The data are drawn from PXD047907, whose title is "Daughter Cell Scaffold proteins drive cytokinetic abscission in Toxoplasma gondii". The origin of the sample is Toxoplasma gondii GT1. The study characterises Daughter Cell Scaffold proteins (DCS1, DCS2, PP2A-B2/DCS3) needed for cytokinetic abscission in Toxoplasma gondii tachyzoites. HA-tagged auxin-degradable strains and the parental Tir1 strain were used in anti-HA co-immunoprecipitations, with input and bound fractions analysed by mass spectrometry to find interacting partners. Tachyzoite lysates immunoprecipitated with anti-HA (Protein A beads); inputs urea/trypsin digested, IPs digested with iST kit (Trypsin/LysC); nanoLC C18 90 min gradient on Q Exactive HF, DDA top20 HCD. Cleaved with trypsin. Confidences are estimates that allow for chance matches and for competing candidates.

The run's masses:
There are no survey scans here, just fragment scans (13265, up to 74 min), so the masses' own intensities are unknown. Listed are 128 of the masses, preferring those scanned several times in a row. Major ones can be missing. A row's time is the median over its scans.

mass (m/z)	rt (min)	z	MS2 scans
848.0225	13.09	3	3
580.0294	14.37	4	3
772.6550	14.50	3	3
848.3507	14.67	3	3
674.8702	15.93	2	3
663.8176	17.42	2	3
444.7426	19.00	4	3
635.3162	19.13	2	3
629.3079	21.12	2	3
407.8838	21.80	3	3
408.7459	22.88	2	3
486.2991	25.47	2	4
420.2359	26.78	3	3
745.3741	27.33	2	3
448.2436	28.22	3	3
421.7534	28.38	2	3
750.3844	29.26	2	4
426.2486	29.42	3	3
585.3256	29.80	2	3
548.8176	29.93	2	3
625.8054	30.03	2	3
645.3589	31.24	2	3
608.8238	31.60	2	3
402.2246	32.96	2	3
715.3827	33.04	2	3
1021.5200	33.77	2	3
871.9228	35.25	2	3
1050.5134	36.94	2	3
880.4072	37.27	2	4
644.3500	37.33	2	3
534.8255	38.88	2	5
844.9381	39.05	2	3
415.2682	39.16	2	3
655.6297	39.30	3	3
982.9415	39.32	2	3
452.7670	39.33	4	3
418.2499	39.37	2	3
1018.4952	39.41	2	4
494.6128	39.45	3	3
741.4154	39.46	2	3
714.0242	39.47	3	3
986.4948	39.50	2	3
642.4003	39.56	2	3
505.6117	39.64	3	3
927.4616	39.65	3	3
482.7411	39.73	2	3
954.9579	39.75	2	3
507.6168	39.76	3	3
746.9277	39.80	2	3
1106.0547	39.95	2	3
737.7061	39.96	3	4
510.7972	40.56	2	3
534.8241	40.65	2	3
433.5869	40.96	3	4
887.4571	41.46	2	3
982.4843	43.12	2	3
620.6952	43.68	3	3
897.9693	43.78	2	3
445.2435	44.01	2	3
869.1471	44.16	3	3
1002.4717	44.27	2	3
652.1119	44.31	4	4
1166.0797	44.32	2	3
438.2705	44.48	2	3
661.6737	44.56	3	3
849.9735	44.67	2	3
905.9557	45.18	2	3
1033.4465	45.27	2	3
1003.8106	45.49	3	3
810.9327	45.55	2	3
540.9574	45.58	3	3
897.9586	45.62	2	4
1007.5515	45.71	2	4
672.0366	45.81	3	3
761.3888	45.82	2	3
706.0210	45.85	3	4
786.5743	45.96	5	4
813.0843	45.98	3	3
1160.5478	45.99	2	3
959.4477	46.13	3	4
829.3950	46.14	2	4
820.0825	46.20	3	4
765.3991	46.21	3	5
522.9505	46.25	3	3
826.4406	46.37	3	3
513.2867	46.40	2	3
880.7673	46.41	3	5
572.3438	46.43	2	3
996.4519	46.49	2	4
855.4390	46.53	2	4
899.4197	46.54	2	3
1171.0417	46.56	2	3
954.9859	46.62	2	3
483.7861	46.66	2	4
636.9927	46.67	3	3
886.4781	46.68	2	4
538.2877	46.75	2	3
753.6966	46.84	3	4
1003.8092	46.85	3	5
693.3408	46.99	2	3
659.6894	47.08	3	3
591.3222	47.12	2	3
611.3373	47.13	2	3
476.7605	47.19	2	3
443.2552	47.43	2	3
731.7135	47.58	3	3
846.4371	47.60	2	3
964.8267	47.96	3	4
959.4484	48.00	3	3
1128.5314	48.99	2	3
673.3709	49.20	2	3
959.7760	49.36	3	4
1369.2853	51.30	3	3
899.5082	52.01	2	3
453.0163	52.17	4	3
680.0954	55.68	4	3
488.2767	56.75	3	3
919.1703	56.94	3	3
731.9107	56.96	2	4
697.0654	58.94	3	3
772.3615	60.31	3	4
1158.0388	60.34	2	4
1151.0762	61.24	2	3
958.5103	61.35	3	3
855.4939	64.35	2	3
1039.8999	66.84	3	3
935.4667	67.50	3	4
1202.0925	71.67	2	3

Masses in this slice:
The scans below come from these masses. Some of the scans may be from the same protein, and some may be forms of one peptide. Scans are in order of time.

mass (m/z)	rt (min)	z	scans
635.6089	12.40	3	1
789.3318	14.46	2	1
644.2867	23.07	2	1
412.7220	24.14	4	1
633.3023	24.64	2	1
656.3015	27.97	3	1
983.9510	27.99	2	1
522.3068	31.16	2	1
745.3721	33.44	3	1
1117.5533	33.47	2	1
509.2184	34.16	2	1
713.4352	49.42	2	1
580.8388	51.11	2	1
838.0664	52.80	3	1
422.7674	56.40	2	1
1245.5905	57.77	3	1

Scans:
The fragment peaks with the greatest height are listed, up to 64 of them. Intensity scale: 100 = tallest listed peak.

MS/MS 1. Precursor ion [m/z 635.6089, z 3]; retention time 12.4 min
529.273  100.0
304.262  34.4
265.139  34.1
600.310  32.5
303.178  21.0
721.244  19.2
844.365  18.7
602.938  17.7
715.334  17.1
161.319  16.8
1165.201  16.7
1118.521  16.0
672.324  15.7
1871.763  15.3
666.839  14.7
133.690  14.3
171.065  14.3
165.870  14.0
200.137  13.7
Peptide matches: {"ETNDDAKGTEEDAPEQR": "90%"}
Protein: Tetratricopeptide repeat-containing protein (TGGT1_247000, S7WH26)
Matched peaks: 200.137 -> internal-AK, 265.139 -> y4^2, 303.178 -> y2, 529.273 -> y4, 600.310 -> y5, 715.334 -> y6, 844.365 -> y7

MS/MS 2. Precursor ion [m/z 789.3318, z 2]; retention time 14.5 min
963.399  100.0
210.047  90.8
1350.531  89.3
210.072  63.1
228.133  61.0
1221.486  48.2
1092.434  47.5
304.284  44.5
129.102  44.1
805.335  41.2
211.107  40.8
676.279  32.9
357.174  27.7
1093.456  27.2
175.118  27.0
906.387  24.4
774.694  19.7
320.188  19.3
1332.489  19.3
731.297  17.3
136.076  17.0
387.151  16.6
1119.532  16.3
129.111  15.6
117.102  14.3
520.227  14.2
Peptide matches: {"VQEEEGTEGEEGER": "99%"}
Protein: REJ domain-containing protein (TGGT1_291620, S7W405)
Matched peaks: 129.111 -> R immonium, 175.118 -> y1, 211.107 -> b2-NH3, 228.133 -> b2, 357.174 -> b3, 387.151 -> internal-QEE, 676.279 -> y6, 731.297 -> y13-NH3^2, 805.335 -> y7, 906.387 -> y8, 963.399 -> y9, 1092.434 -> y10, 1221.486 -> y11, 1350.531 -> y12

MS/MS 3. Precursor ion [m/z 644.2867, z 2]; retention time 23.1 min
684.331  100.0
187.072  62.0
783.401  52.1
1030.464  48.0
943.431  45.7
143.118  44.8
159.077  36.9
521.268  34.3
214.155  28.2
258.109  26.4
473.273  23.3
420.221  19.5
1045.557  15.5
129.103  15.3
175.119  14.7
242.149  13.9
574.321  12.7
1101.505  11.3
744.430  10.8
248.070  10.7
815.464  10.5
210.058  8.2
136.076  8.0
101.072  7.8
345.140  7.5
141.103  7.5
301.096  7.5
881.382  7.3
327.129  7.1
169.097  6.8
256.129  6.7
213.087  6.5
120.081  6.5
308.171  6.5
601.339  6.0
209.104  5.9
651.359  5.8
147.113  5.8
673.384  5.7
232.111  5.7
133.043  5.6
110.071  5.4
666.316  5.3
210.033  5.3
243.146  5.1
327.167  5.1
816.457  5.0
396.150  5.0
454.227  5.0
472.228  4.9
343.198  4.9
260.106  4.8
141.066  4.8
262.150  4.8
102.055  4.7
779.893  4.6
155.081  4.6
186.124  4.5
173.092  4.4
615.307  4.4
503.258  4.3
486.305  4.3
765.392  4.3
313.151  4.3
Peptide matches: {"DAASC[Carbamidomethyl]VYTGTSR": "99%"}
Protein: holo-[acyl-carrier-protein] synthase (TGGT1_214440, A0A125YH67)
Matched peaks: 133.043 -> C(cam) immonium, 136.076 -> Y immonium, 159.077 -> a2, 175.119 -> y1, 187.072 -> b2, 232.111 -> internal-C[Carbamidomethyl]V-CO, 248.070 -> internal-SC[Carbamidomethyl], 258.109 -> b3, 260.106 -> internal-C[Carbamidomethyl]V, 262.150 -> y2, 327.129 -> b4-H2O, 345.140 -> b4, 420.221 -> y4, 503.258 -> y5-H2O, 521.268 -> y5, 666.316 -> y6-H2O, 684.331 -> y6, 765.392 -> y7-H2O, 783.401 -> y7, 943.431 -> y8, 1030.464 -> y9, 1101.505 -> y10

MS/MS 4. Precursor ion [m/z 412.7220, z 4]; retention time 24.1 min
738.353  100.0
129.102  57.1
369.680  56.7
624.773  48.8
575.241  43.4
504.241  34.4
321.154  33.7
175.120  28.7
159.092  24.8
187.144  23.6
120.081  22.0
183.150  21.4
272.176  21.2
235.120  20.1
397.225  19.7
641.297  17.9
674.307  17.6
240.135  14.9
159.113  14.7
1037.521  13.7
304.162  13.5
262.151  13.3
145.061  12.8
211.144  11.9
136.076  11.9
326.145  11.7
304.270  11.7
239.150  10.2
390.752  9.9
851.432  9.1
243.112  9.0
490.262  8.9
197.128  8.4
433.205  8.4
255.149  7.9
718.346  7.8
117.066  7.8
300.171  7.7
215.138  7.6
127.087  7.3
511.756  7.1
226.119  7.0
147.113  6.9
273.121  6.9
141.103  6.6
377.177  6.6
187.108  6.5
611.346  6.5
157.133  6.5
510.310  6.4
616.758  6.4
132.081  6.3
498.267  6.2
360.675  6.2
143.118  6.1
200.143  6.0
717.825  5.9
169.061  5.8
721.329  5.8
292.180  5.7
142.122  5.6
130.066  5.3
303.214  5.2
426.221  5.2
Peptide matches: {"SGQKPIWIPHAEER": "99%"}
Protein: holo-[acyl-carrier-protein] synthase (TGGT1_214440, A0A125YH67)
Matched peaks: 117.066 -> a2, 145.061 -> b2, 159.092 -> W immonium, 175.120 -> y1, 183.150 -> internal-PI-CO, 211.144 -> internal-PI, 235.120 -> internal-PH, 272.176 -> internal-IW-CO, 273.121 -> b3, 300.171 -> internal-IW, 304.162 -> y2, 321.154 -> y5^2, 360.675 -> y6-H2O^2, 369.680 -> y6^2, 397.225 -> internal-PIW, 426.221 -> y7^2, 433.205 -> y3, 498.267 -> b5, 504.241 -> y4, 510.310 -> internal-PIWI, 611.346 -> b6, 641.297 -> y5, 721.329 -> y6-NH3, 738.353 -> y6, 851.432 -> y7, 1037.521 -> y8

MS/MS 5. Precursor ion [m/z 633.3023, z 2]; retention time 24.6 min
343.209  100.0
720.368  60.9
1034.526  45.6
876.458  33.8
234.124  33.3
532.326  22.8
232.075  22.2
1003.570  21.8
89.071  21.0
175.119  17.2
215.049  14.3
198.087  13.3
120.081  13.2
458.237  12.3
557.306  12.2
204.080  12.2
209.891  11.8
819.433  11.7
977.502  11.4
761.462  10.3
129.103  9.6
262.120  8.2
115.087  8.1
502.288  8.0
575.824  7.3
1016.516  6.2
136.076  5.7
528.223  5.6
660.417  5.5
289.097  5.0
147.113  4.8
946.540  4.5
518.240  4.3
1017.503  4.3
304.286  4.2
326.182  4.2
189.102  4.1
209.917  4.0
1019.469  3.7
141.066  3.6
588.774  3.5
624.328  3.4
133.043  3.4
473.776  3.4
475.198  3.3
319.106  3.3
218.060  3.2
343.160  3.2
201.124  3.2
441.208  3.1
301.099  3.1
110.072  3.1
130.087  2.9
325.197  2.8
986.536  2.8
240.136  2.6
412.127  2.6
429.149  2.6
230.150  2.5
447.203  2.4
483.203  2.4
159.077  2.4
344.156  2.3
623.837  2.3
Peptide matches: {"AC[Carbamidomethyl]GTGVYVDPAR": "99%"}
Protein: holo-[acyl-carrier-protein] synthase (TGGT1_214440, A0A125YH67)
Matched peaks: 133.043 -> C(cam) immonium, 136.076 -> Y immonium, 141.066 -> internal-GT-H2O, 159.077 -> internal-GT, 175.119 -> y1, 204.080 -> a2, 218.060 -> internal-C[Carbamidomethyl]G, 232.075 -> b2, 289.097 -> b3, 301.099 -> internal-C[Carbamidomethyl]GT-H2O, 319.106 -> internal-C[Carbamidomethyl]GT, 325.197 -> y3-H2O, 326.182 -> y3-NH3, 343.209 -> y3, 441.208 -> y4-NH3, 458.237 -> y4, 528.223 -> b6-H2O, 557.306 -> y5, 588.774 -> y11-H2O^2, 720.368 -> y6, 819.433 -> y7, 876.458 -> y8, 977.502 -> y9, 1016.516 -> y10-H2O, 1017.503 -> y10-NH3, 1034.526 -> y10

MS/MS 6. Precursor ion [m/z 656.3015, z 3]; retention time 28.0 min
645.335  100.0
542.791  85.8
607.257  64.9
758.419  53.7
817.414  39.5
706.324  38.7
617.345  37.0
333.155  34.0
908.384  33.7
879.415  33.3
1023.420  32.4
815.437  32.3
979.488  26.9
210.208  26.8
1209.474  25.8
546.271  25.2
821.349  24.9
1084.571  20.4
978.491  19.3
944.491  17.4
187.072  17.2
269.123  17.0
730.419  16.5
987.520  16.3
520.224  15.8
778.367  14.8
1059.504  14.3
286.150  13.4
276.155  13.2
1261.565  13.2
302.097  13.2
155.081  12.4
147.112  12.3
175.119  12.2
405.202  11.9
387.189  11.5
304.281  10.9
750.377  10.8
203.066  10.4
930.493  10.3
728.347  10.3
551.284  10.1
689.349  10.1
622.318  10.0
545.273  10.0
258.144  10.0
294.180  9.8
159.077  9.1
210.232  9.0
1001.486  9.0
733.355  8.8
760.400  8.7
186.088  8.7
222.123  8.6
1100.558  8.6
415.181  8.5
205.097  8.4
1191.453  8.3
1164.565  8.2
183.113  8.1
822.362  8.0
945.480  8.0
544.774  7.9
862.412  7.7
Peptide matches: {"ERPYVLGEDSDVSDEEK": "99%"}
Protein: holo-[acyl-carrier-protein] synthase (TGGT1_214440, A0A125YH67)
Matched peaks: 147.112 -> y1, 159.077 -> internal-GE-CO, 187.072 -> internal-GE, 203.066 -> internal-DS, 258.144 -> y2-H2O, 269.123 -> b2-NH3, 276.155 -> y2, 286.150 -> b2, 302.097 -> internal-GED, 387.189 -> y3-H2O, 405.202 -> y3, 415.181 -> internal-LGED, 520.224 -> y4, 546.271 -> b4, 607.257 -> y5, 645.335 -> b5, 706.324 -> y6, 730.419 -> a6, 758.419 -> b6, 815.437 -> b7, 821.349 -> y7, 908.384 -> y8, 944.491 -> b8, 1023.420 -> y9, 1059.504 -> b9, 1191.453 -> y11-H2O, 1209.474 -> y11, 1261.565 -> b11
Likely co-fragmented peptide: FGQVEQAQEFK (2+, m/z 655.82): 205.097 -> b2, 294.180 -> y2, 333.155 -> b3, 551.284 -> y4, 622.318 -> y5, 750.377 -> y6, 879.415 -> y7, 978.491 -> y8

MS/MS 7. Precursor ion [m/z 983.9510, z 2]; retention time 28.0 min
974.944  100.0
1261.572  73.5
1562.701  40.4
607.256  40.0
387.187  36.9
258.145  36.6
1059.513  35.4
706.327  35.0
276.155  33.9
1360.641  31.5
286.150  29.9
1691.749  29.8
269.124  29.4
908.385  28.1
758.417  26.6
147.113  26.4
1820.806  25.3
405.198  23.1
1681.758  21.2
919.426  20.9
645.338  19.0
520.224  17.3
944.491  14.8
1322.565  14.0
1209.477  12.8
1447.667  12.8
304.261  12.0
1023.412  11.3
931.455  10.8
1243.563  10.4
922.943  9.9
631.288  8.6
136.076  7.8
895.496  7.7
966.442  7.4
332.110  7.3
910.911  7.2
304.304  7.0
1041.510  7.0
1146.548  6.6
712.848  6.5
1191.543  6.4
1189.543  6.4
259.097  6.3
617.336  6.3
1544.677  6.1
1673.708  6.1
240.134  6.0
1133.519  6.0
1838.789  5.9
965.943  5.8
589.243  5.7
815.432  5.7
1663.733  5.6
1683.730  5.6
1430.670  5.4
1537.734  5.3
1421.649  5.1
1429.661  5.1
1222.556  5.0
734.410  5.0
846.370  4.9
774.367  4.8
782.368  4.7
Same neutral mass as scan 6, in a different charge state and at about the same time. Recurring here: scan 6's y2, y3, y4, y5, y6, y8, y9 and y11.
Peptide matches: {"ERPYVLGEDSDVSDEEK": "99%"}
Protein: holo-[acyl-carrier-protein] synthase (TGGT1_214440, A0A125YH67)
Matched peaks: 136.076 -> Y immonium, 147.113 -> y1, 258.145 -> y2-H2O, 269.124 -> b2-NH3, 276.155 -> y2, 286.150 -> b2, 332.110 -> internal-EDS, 387.187 -> y3-H2O, 405.198 -> y3, 520.224 -> y4, 589.243 -> y5-H2O, 607.256 -> y5, 631.288 -> b11^2, 645.338 -> b5, 706.327 -> y6, 758.417 -> b6, 815.432 -> b7, 846.370 -> b15^2, 908.385 -> y8, 910.911 -> b16^2, 919.426 -> y16^2, 944.491 -> b8, 974.944 -> parent-H2O^2, 1023.412 -> y9, 1041.510 -> b9-H2O, 1059.513 -> b9, 1146.548 -> b10, 1209.477 -> y11, 1243.563 -> b11-H2O, 1261.572 -> b11, 1322.565 -> y12, 1360.641 -> b12, 1421.649 -> y13, 1429.661 -> b13-H2O, 1430.670 -> b13-NH3, 1447.667 -> b13, 1544.677 -> b14-H2O, 1562.701 -> b14, 1663.733 -> y15-H2O, 1673.708 -> b15-H2O, 1681.758 -> y15, 1691.749 -> b15, 1820.806 -> b16

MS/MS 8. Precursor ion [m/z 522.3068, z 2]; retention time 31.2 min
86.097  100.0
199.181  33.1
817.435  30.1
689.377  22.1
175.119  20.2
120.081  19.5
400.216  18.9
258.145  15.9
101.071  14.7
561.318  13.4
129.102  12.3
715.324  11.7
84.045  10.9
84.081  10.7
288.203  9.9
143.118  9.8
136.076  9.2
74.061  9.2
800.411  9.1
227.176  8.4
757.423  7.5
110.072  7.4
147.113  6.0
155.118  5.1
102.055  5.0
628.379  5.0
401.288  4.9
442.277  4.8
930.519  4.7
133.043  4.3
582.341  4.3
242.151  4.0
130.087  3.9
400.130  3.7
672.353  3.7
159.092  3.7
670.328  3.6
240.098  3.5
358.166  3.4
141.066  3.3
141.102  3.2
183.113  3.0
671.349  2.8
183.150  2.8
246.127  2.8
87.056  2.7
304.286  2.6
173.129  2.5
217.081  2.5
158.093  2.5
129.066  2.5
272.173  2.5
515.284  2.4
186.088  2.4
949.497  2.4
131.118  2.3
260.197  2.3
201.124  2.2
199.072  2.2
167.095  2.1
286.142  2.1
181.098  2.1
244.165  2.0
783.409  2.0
Peptide matches: {"LLQQC[Carbamidomethyl]LLR": "99%"}
Protein: holo-[acyl-carrier-protein] synthase (TGGT1_214440, A0A125YH67)
Matched peaks: 84.045 -> Q-NH3 immonium, 86.097 -> L/I immonium, 101.071 -> Q immonium, 133.043 -> C(cam) immonium, 158.093 -> y1-NH3, 175.119 -> y1, 199.181 -> a2, 227.176 -> b2, 242.151 -> internal-LQ, 288.203 -> y2, 401.288 -> y3, 561.318 -> y4, 672.353 -> y5-NH3, 689.377 -> y5, 800.411 -> y6-NH3, 817.435 -> y6, 930.519 -> y7

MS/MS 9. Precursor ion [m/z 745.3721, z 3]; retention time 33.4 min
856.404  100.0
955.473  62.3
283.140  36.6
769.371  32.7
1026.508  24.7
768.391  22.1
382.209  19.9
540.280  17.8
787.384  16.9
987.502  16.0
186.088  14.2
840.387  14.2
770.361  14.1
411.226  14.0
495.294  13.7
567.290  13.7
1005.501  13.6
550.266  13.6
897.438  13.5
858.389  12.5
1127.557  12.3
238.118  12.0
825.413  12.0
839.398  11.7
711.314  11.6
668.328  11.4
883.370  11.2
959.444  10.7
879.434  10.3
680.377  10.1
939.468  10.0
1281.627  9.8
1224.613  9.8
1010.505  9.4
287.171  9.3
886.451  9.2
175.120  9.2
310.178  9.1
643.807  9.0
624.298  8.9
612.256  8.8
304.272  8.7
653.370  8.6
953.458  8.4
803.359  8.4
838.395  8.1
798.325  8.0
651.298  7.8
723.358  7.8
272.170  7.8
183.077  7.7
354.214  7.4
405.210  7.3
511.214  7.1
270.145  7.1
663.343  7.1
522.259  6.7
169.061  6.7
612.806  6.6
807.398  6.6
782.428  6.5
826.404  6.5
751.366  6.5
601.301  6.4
Peptide matches: {"ANPGQVLSGEGPTAVSTQETYK": "99%"}
Protein: holo-[acyl-carrier-protein] synthase (TGGT1_214440, A0A125YH67)
Matched peaks: 169.061 -> b2-NH3, 186.088 -> b2, 270.145 -> internal-PTA, 283.140 -> b3, 310.178 -> y2, 382.209 -> internal-PGQV, 411.226 -> y3, 495.294 -> internal-PGQVL, 522.259 -> y4-H2O, 550.266 -> b6-NH3, 567.290 -> b6, 612.806 -> y11^2, 651.298 -> y5-NH3, 663.343 -> b7-NH3, 668.328 -> y5, 680.377 -> b7, 751.366 -> y6-H2O, 769.371 -> y6, 807.398 -> b9-NH3, 825.413 -> y16-H2O^2, 838.395 -> y7-H2O, 856.404 -> y7, 939.468 -> y18-NH3^2, 953.458 -> b10, 955.473 -> y8, 1010.505 -> b11, 1026.508 -> y9, 1127.557 -> y10, 1224.613 -> y11, 1281.627 -> y12

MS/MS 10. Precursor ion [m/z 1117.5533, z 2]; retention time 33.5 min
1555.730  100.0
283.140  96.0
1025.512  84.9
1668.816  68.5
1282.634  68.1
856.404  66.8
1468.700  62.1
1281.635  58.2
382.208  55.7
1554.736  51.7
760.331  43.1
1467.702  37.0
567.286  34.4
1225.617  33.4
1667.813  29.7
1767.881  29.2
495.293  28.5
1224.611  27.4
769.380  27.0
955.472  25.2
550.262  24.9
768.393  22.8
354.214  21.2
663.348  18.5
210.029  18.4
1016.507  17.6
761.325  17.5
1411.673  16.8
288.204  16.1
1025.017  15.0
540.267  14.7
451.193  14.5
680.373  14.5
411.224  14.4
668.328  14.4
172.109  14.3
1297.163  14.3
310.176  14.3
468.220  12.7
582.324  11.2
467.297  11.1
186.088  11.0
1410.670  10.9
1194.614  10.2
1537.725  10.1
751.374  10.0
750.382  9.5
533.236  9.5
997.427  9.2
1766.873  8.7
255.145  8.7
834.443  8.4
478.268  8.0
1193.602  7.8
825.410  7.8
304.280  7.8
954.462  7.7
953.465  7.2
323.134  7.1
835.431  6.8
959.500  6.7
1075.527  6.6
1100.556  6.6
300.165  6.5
Same neutral mass as scan 9, at another charge and at about the same time. Shared peaks include that scan's y2, y3, y5, y6, y7, y8, y11 and y12.
Peptide matches: {"ANPGQVLSGEGPTAVSTQETYK": "99%"}
Protein: holo-[acyl-carrier-protein] synthase (TGGT1_214440, A0A125YH67)
Matched peaks: 186.088 -> b2, 255.145 -> a3, 283.140 -> b3, 310.176 -> y2, 323.134 -> b4-NH3, 382.208 -> internal-PGQV, 411.224 -> y3, 451.193 -> b5-NH3, 468.220 -> b5, 495.293 -> internal-PGQVL, 540.267 -> y4, 550.262 -> b6-NH3, 567.286 -> b6, 582.324 -> internal-PGQVLS, 663.348 -> b7-NH3, 668.328 -> y5, 680.373 -> b7, 750.382 -> b8-NH3, 751.374 -> y6-H2O, 769.380 -> y6, 825.410 -> y16-H2O^2, 856.404 -> y7, 953.465 -> b10, 954.462 -> b10+i, 955.472 -> y8, 1016.507 -> y20-NH3^2, 1025.017 -> y20^2, 1224.611 -> y11, 1225.617 -> y11+i, 1281.635 -> y12, 1282.634 -> y12+i, 1410.670 -> y13, 1411.673 -> y13+i, 1467.702 -> y14, 1468.700 -> y14+i, 1537.725 -> y15-NH3, 1554.736 -> y15, 1667.813 -> y16, 1766.873 -> y17

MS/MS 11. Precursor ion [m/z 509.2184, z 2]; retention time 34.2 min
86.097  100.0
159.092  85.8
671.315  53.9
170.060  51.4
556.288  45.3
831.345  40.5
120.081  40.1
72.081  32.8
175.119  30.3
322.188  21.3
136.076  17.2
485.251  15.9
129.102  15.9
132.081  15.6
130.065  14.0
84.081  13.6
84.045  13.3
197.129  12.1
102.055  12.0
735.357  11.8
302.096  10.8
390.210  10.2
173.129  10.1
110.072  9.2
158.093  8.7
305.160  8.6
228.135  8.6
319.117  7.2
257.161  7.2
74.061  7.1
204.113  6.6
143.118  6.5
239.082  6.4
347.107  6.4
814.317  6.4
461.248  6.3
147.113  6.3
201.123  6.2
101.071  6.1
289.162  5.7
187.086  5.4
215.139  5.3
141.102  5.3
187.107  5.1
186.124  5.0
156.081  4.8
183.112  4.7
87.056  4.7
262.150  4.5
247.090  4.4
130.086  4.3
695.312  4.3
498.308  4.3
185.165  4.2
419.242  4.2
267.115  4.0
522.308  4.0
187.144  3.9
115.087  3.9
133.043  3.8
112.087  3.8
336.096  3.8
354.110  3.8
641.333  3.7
Peptide matches: {"WC[Carbamidomethyl]DAYFR": "99%"}
Protein: coproporphyrinogen oxidase (TGGT1_223020, S7UL33)
Matched peaks: 112.087 -> R-NH3 immonium, 120.081 -> F immonium, 133.043 -> C(cam) immonium, 136.076 -> Y immonium, 158.093 -> y1-NH3, 159.092 -> W immonium, 175.119 -> y1, 305.160 -> y2-NH3, 322.188 -> y2, 485.251 -> y3, 556.288 -> y4, 671.315 -> y5, 814.317 -> y6-NH3, 831.345 -> y6

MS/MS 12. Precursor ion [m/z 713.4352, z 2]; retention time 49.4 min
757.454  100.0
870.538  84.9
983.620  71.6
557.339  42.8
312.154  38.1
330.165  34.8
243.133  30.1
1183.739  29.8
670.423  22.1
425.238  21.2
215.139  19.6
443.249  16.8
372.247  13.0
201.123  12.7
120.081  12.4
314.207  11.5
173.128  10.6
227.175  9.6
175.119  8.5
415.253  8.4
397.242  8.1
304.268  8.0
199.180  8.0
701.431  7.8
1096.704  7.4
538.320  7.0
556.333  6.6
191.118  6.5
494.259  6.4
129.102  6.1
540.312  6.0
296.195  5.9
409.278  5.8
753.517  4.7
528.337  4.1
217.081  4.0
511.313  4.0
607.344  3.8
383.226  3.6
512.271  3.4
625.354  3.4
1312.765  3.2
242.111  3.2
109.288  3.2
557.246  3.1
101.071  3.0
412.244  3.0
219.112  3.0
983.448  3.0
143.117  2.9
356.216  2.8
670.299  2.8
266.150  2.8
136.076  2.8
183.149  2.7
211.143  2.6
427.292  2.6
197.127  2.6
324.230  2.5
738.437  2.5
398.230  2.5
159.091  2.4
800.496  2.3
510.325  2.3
Peptide matches: {"IESILISLPLTAR": "99%"}
Protein: coproporphyrinogen oxidase (TGGT1_223020, S7UL33)
Matched peaks: 173.128 -> internal-SI-CO, 175.119 -> y1, 183.149 -> internal-LP-CO, 199.180 -> internal-IL-CO, 201.123 -> internal-SI, 211.143 -> internal-LP, 215.139 -> a2, 217.081 -> internal-ES, 227.175 -> internal-IL, 243.133 -> b2, 296.195 -> internal-SIL-H2O, 312.154 -> b3-H2O, 314.207 -> internal-SIL, 324.230 -> internal-LPL, 330.165 -> b3, 383.226 -> internal-PLTA, 415.253 -> a4, 425.238 -> b4-H2O, 427.292 -> internal-SILI, 443.249 -> b4, 528.337 -> a5, 538.320 -> b5-H2O, 540.312 -> y5-NH3, 556.333 -> b5, 557.339 -> y5, 670.423 -> y6, 738.437 -> b7-H2O, 757.454 -> y7, 870.538 -> y8, 983.620 -> y9, 1096.704 -> y10, 1183.739 -> y11

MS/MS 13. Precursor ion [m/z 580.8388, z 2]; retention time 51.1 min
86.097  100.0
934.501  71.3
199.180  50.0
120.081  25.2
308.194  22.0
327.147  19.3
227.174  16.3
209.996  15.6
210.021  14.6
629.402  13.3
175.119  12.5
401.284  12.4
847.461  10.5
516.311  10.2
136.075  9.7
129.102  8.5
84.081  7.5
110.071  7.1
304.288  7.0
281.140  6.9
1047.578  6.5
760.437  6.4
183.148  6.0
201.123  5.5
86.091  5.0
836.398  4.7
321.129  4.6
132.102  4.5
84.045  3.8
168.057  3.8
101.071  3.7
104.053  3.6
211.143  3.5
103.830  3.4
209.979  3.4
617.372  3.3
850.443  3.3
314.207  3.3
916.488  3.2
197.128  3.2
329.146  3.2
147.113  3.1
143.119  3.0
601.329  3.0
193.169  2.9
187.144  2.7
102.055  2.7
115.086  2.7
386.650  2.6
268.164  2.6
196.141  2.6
Peptide matches: {"LLSSMLDLLR": "99%"}
Protein: Zn-finger in Ran binding protein and others domain-containing protein (TGGT1_293710, A0A125YUP5)
Matched peaks: 86.097 -> L/I immonium, 104.053 -> M immonium, 175.119 -> y1, 199.180 -> a2, 201.123 -> internal-LS, 227.174 -> b2, 314.207 -> b3, 401.284 -> y3, 516.311 -> y4, 629.402 -> y5, 760.437 -> y6, 847.461 -> y7, 916.488 -> y8-H2O, 934.501 -> y8, 1047.578 -> y9

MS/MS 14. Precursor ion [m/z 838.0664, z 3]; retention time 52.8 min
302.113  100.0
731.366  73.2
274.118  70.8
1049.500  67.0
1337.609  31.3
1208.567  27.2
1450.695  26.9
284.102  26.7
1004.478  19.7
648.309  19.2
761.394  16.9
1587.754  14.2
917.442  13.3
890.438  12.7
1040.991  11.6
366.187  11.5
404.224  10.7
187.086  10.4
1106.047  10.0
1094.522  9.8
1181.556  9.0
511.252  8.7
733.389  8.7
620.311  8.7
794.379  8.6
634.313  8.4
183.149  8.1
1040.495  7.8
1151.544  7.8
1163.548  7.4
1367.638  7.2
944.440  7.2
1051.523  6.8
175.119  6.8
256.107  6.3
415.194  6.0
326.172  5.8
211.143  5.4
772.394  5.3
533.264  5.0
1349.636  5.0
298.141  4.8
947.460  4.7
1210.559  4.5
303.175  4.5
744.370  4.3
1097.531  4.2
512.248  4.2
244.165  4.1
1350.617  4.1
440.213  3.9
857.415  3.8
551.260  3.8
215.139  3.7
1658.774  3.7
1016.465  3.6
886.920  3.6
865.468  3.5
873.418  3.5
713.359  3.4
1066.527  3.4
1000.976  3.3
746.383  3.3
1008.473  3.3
Peptide matches: {"DWLPIDNAHLEGFSWPTETGAR": "99%"}
Protein: coproporphyrinogen oxidase (TGGT1_223020, S7UL33)
Matched peaks: 175.119 -> y1, 183.149 -> internal-LP-CO, 211.143 -> internal-LP, 274.118 -> a2, 284.102 -> b2-H2O, 302.113 -> b2, 303.175 -> y3, 326.172 -> internal-PID, 366.187 -> y7^2, 404.224 -> y4, 415.194 -> b3, 440.213 -> internal-PIDN, 511.252 -> internal-PIDNA, 512.248 -> b4, 533.264 -> y5, 634.313 -> y6, 648.309 -> internal-PIDNAH, 713.359 -> y7-H2O, 731.366 -> y7, 794.379 -> y14^2, 886.920 -> y16^2, 917.442 -> y8, 944.440 -> y17^2, 1000.976 -> y18^2, 1004.478 -> y9, 1040.495 -> y19-H2O^2, 1040.991 -> y19-NH3^2, 1049.500 -> y19^2, 1097.531 -> y20-NH3^2, 1106.047 -> y20^2, 1151.544 -> y10, 1208.567 -> y11, 1337.609 -> y12, 1450.695 -> y13, 1587.754 -> y14, 1658.774 -> y15

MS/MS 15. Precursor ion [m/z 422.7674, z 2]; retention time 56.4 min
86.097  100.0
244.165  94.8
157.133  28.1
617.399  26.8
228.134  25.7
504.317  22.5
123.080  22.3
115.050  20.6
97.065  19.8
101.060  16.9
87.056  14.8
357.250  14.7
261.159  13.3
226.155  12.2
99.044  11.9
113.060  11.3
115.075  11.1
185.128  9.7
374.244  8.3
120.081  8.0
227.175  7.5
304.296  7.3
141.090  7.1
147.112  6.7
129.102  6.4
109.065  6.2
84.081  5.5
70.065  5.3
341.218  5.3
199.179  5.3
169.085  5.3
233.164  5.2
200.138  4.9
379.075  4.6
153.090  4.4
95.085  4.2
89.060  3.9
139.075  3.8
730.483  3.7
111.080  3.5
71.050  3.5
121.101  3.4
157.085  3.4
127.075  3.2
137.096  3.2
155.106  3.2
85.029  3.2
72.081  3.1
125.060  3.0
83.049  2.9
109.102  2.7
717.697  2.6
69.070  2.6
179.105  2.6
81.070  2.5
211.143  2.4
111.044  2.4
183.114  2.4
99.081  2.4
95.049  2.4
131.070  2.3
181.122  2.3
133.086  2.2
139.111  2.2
Peptide matches: no reliable match

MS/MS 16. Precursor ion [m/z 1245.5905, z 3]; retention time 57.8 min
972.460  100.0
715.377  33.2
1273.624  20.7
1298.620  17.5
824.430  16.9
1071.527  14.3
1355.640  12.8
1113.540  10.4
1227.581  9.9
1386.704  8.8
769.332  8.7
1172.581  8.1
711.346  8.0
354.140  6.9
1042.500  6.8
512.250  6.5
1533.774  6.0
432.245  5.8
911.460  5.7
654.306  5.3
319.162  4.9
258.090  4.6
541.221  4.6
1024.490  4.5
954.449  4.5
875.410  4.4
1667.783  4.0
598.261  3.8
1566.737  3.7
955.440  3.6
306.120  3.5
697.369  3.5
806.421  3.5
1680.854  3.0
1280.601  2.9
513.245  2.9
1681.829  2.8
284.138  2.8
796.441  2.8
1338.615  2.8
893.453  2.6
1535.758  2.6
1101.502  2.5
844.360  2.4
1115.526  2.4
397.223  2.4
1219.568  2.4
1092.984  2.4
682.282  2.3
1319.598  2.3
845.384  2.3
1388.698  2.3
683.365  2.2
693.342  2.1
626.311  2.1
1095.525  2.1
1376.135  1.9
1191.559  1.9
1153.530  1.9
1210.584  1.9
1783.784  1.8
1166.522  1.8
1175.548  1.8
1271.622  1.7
Peptide matches: no confident match

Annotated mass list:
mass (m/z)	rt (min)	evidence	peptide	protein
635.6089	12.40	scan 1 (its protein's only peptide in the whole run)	ETNDDAKGTEEDAPEQR	Tetratricopeptide repeat-containing protein (S7WH26) (rests on one peptide)
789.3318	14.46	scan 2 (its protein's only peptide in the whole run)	VQEEEGTEGEEGER	REJ domain-containing protein (S7W405) (rests on one peptide)
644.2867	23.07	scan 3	DAASC[Carbamidomethyl]VYTGTSR	holo-[acyl-carrier-protein] synthase (A0A125YH67)
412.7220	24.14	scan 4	SGQKPIWIPHAEER	holo-[acyl-carrier-protein] synthase (A0A125YH67)
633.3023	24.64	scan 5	AC[Carbamidomethyl]GTGVYVDPAR	holo-[acyl-carrier-protein] synthase (A0A125YH67)
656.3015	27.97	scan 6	ERPYVLGEDSDVSDEEK	holo-[acyl-carrier-protein] synthase (A0A125YH67)
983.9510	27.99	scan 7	ERPYVLGEDSDVSDEEK	holo-[acyl-carrier-protein] synthase (A0A125YH67)
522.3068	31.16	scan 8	LLQQC[Carbamidomethyl]LLR	holo-[acyl-carrier-protein] synthase (A0A125YH67)
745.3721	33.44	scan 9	ANPGQVLSGEGPTAVSTQETYK	holo-[acyl-carrier-protein] synthase (A0A125YH67)
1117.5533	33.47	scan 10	ANPGQVLSGEGPTAVSTQETYK	holo-[acyl-carrier-protein] synthase (A0A125YH67)
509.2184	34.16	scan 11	WC[Carbamidomethyl]DAYFR	coproporphyrinogen oxidase (S7UL33)
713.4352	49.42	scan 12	IESILISLPLTAR	coproporphyrinogen oxidase (S7UL33)
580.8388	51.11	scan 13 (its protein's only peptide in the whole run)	LLSSMLDLLR	Zn-finger in Ran binding protein and others domain-containing protein (A0A125YUP5) (rests on one peptide)
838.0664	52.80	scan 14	DWLPIDNAHLEGFSWPTETGAR	coproporphyrinogen oxidase (S7UL33)
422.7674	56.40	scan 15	unlabelled	-
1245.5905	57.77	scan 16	unlabelled	-

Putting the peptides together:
- Scans 3, 4, 5, 6, 7, 8, 9 and 10: 6 peptides of holo-[acyl-carrier-protein] synthase (TGGT1_214440, A0A125YH67). These scans cover residues 63-70, 128-141, 197-213, 230-241, 284-305 and 401-412 of its 437 residues.
- Scans 11, 12 and 14: 3 peptides of coproporphyrinogen oxidase (TGGT1_223020, S7UL33). These scans cover residues 205-211, 304-316 and 341-362 of its 364 residues.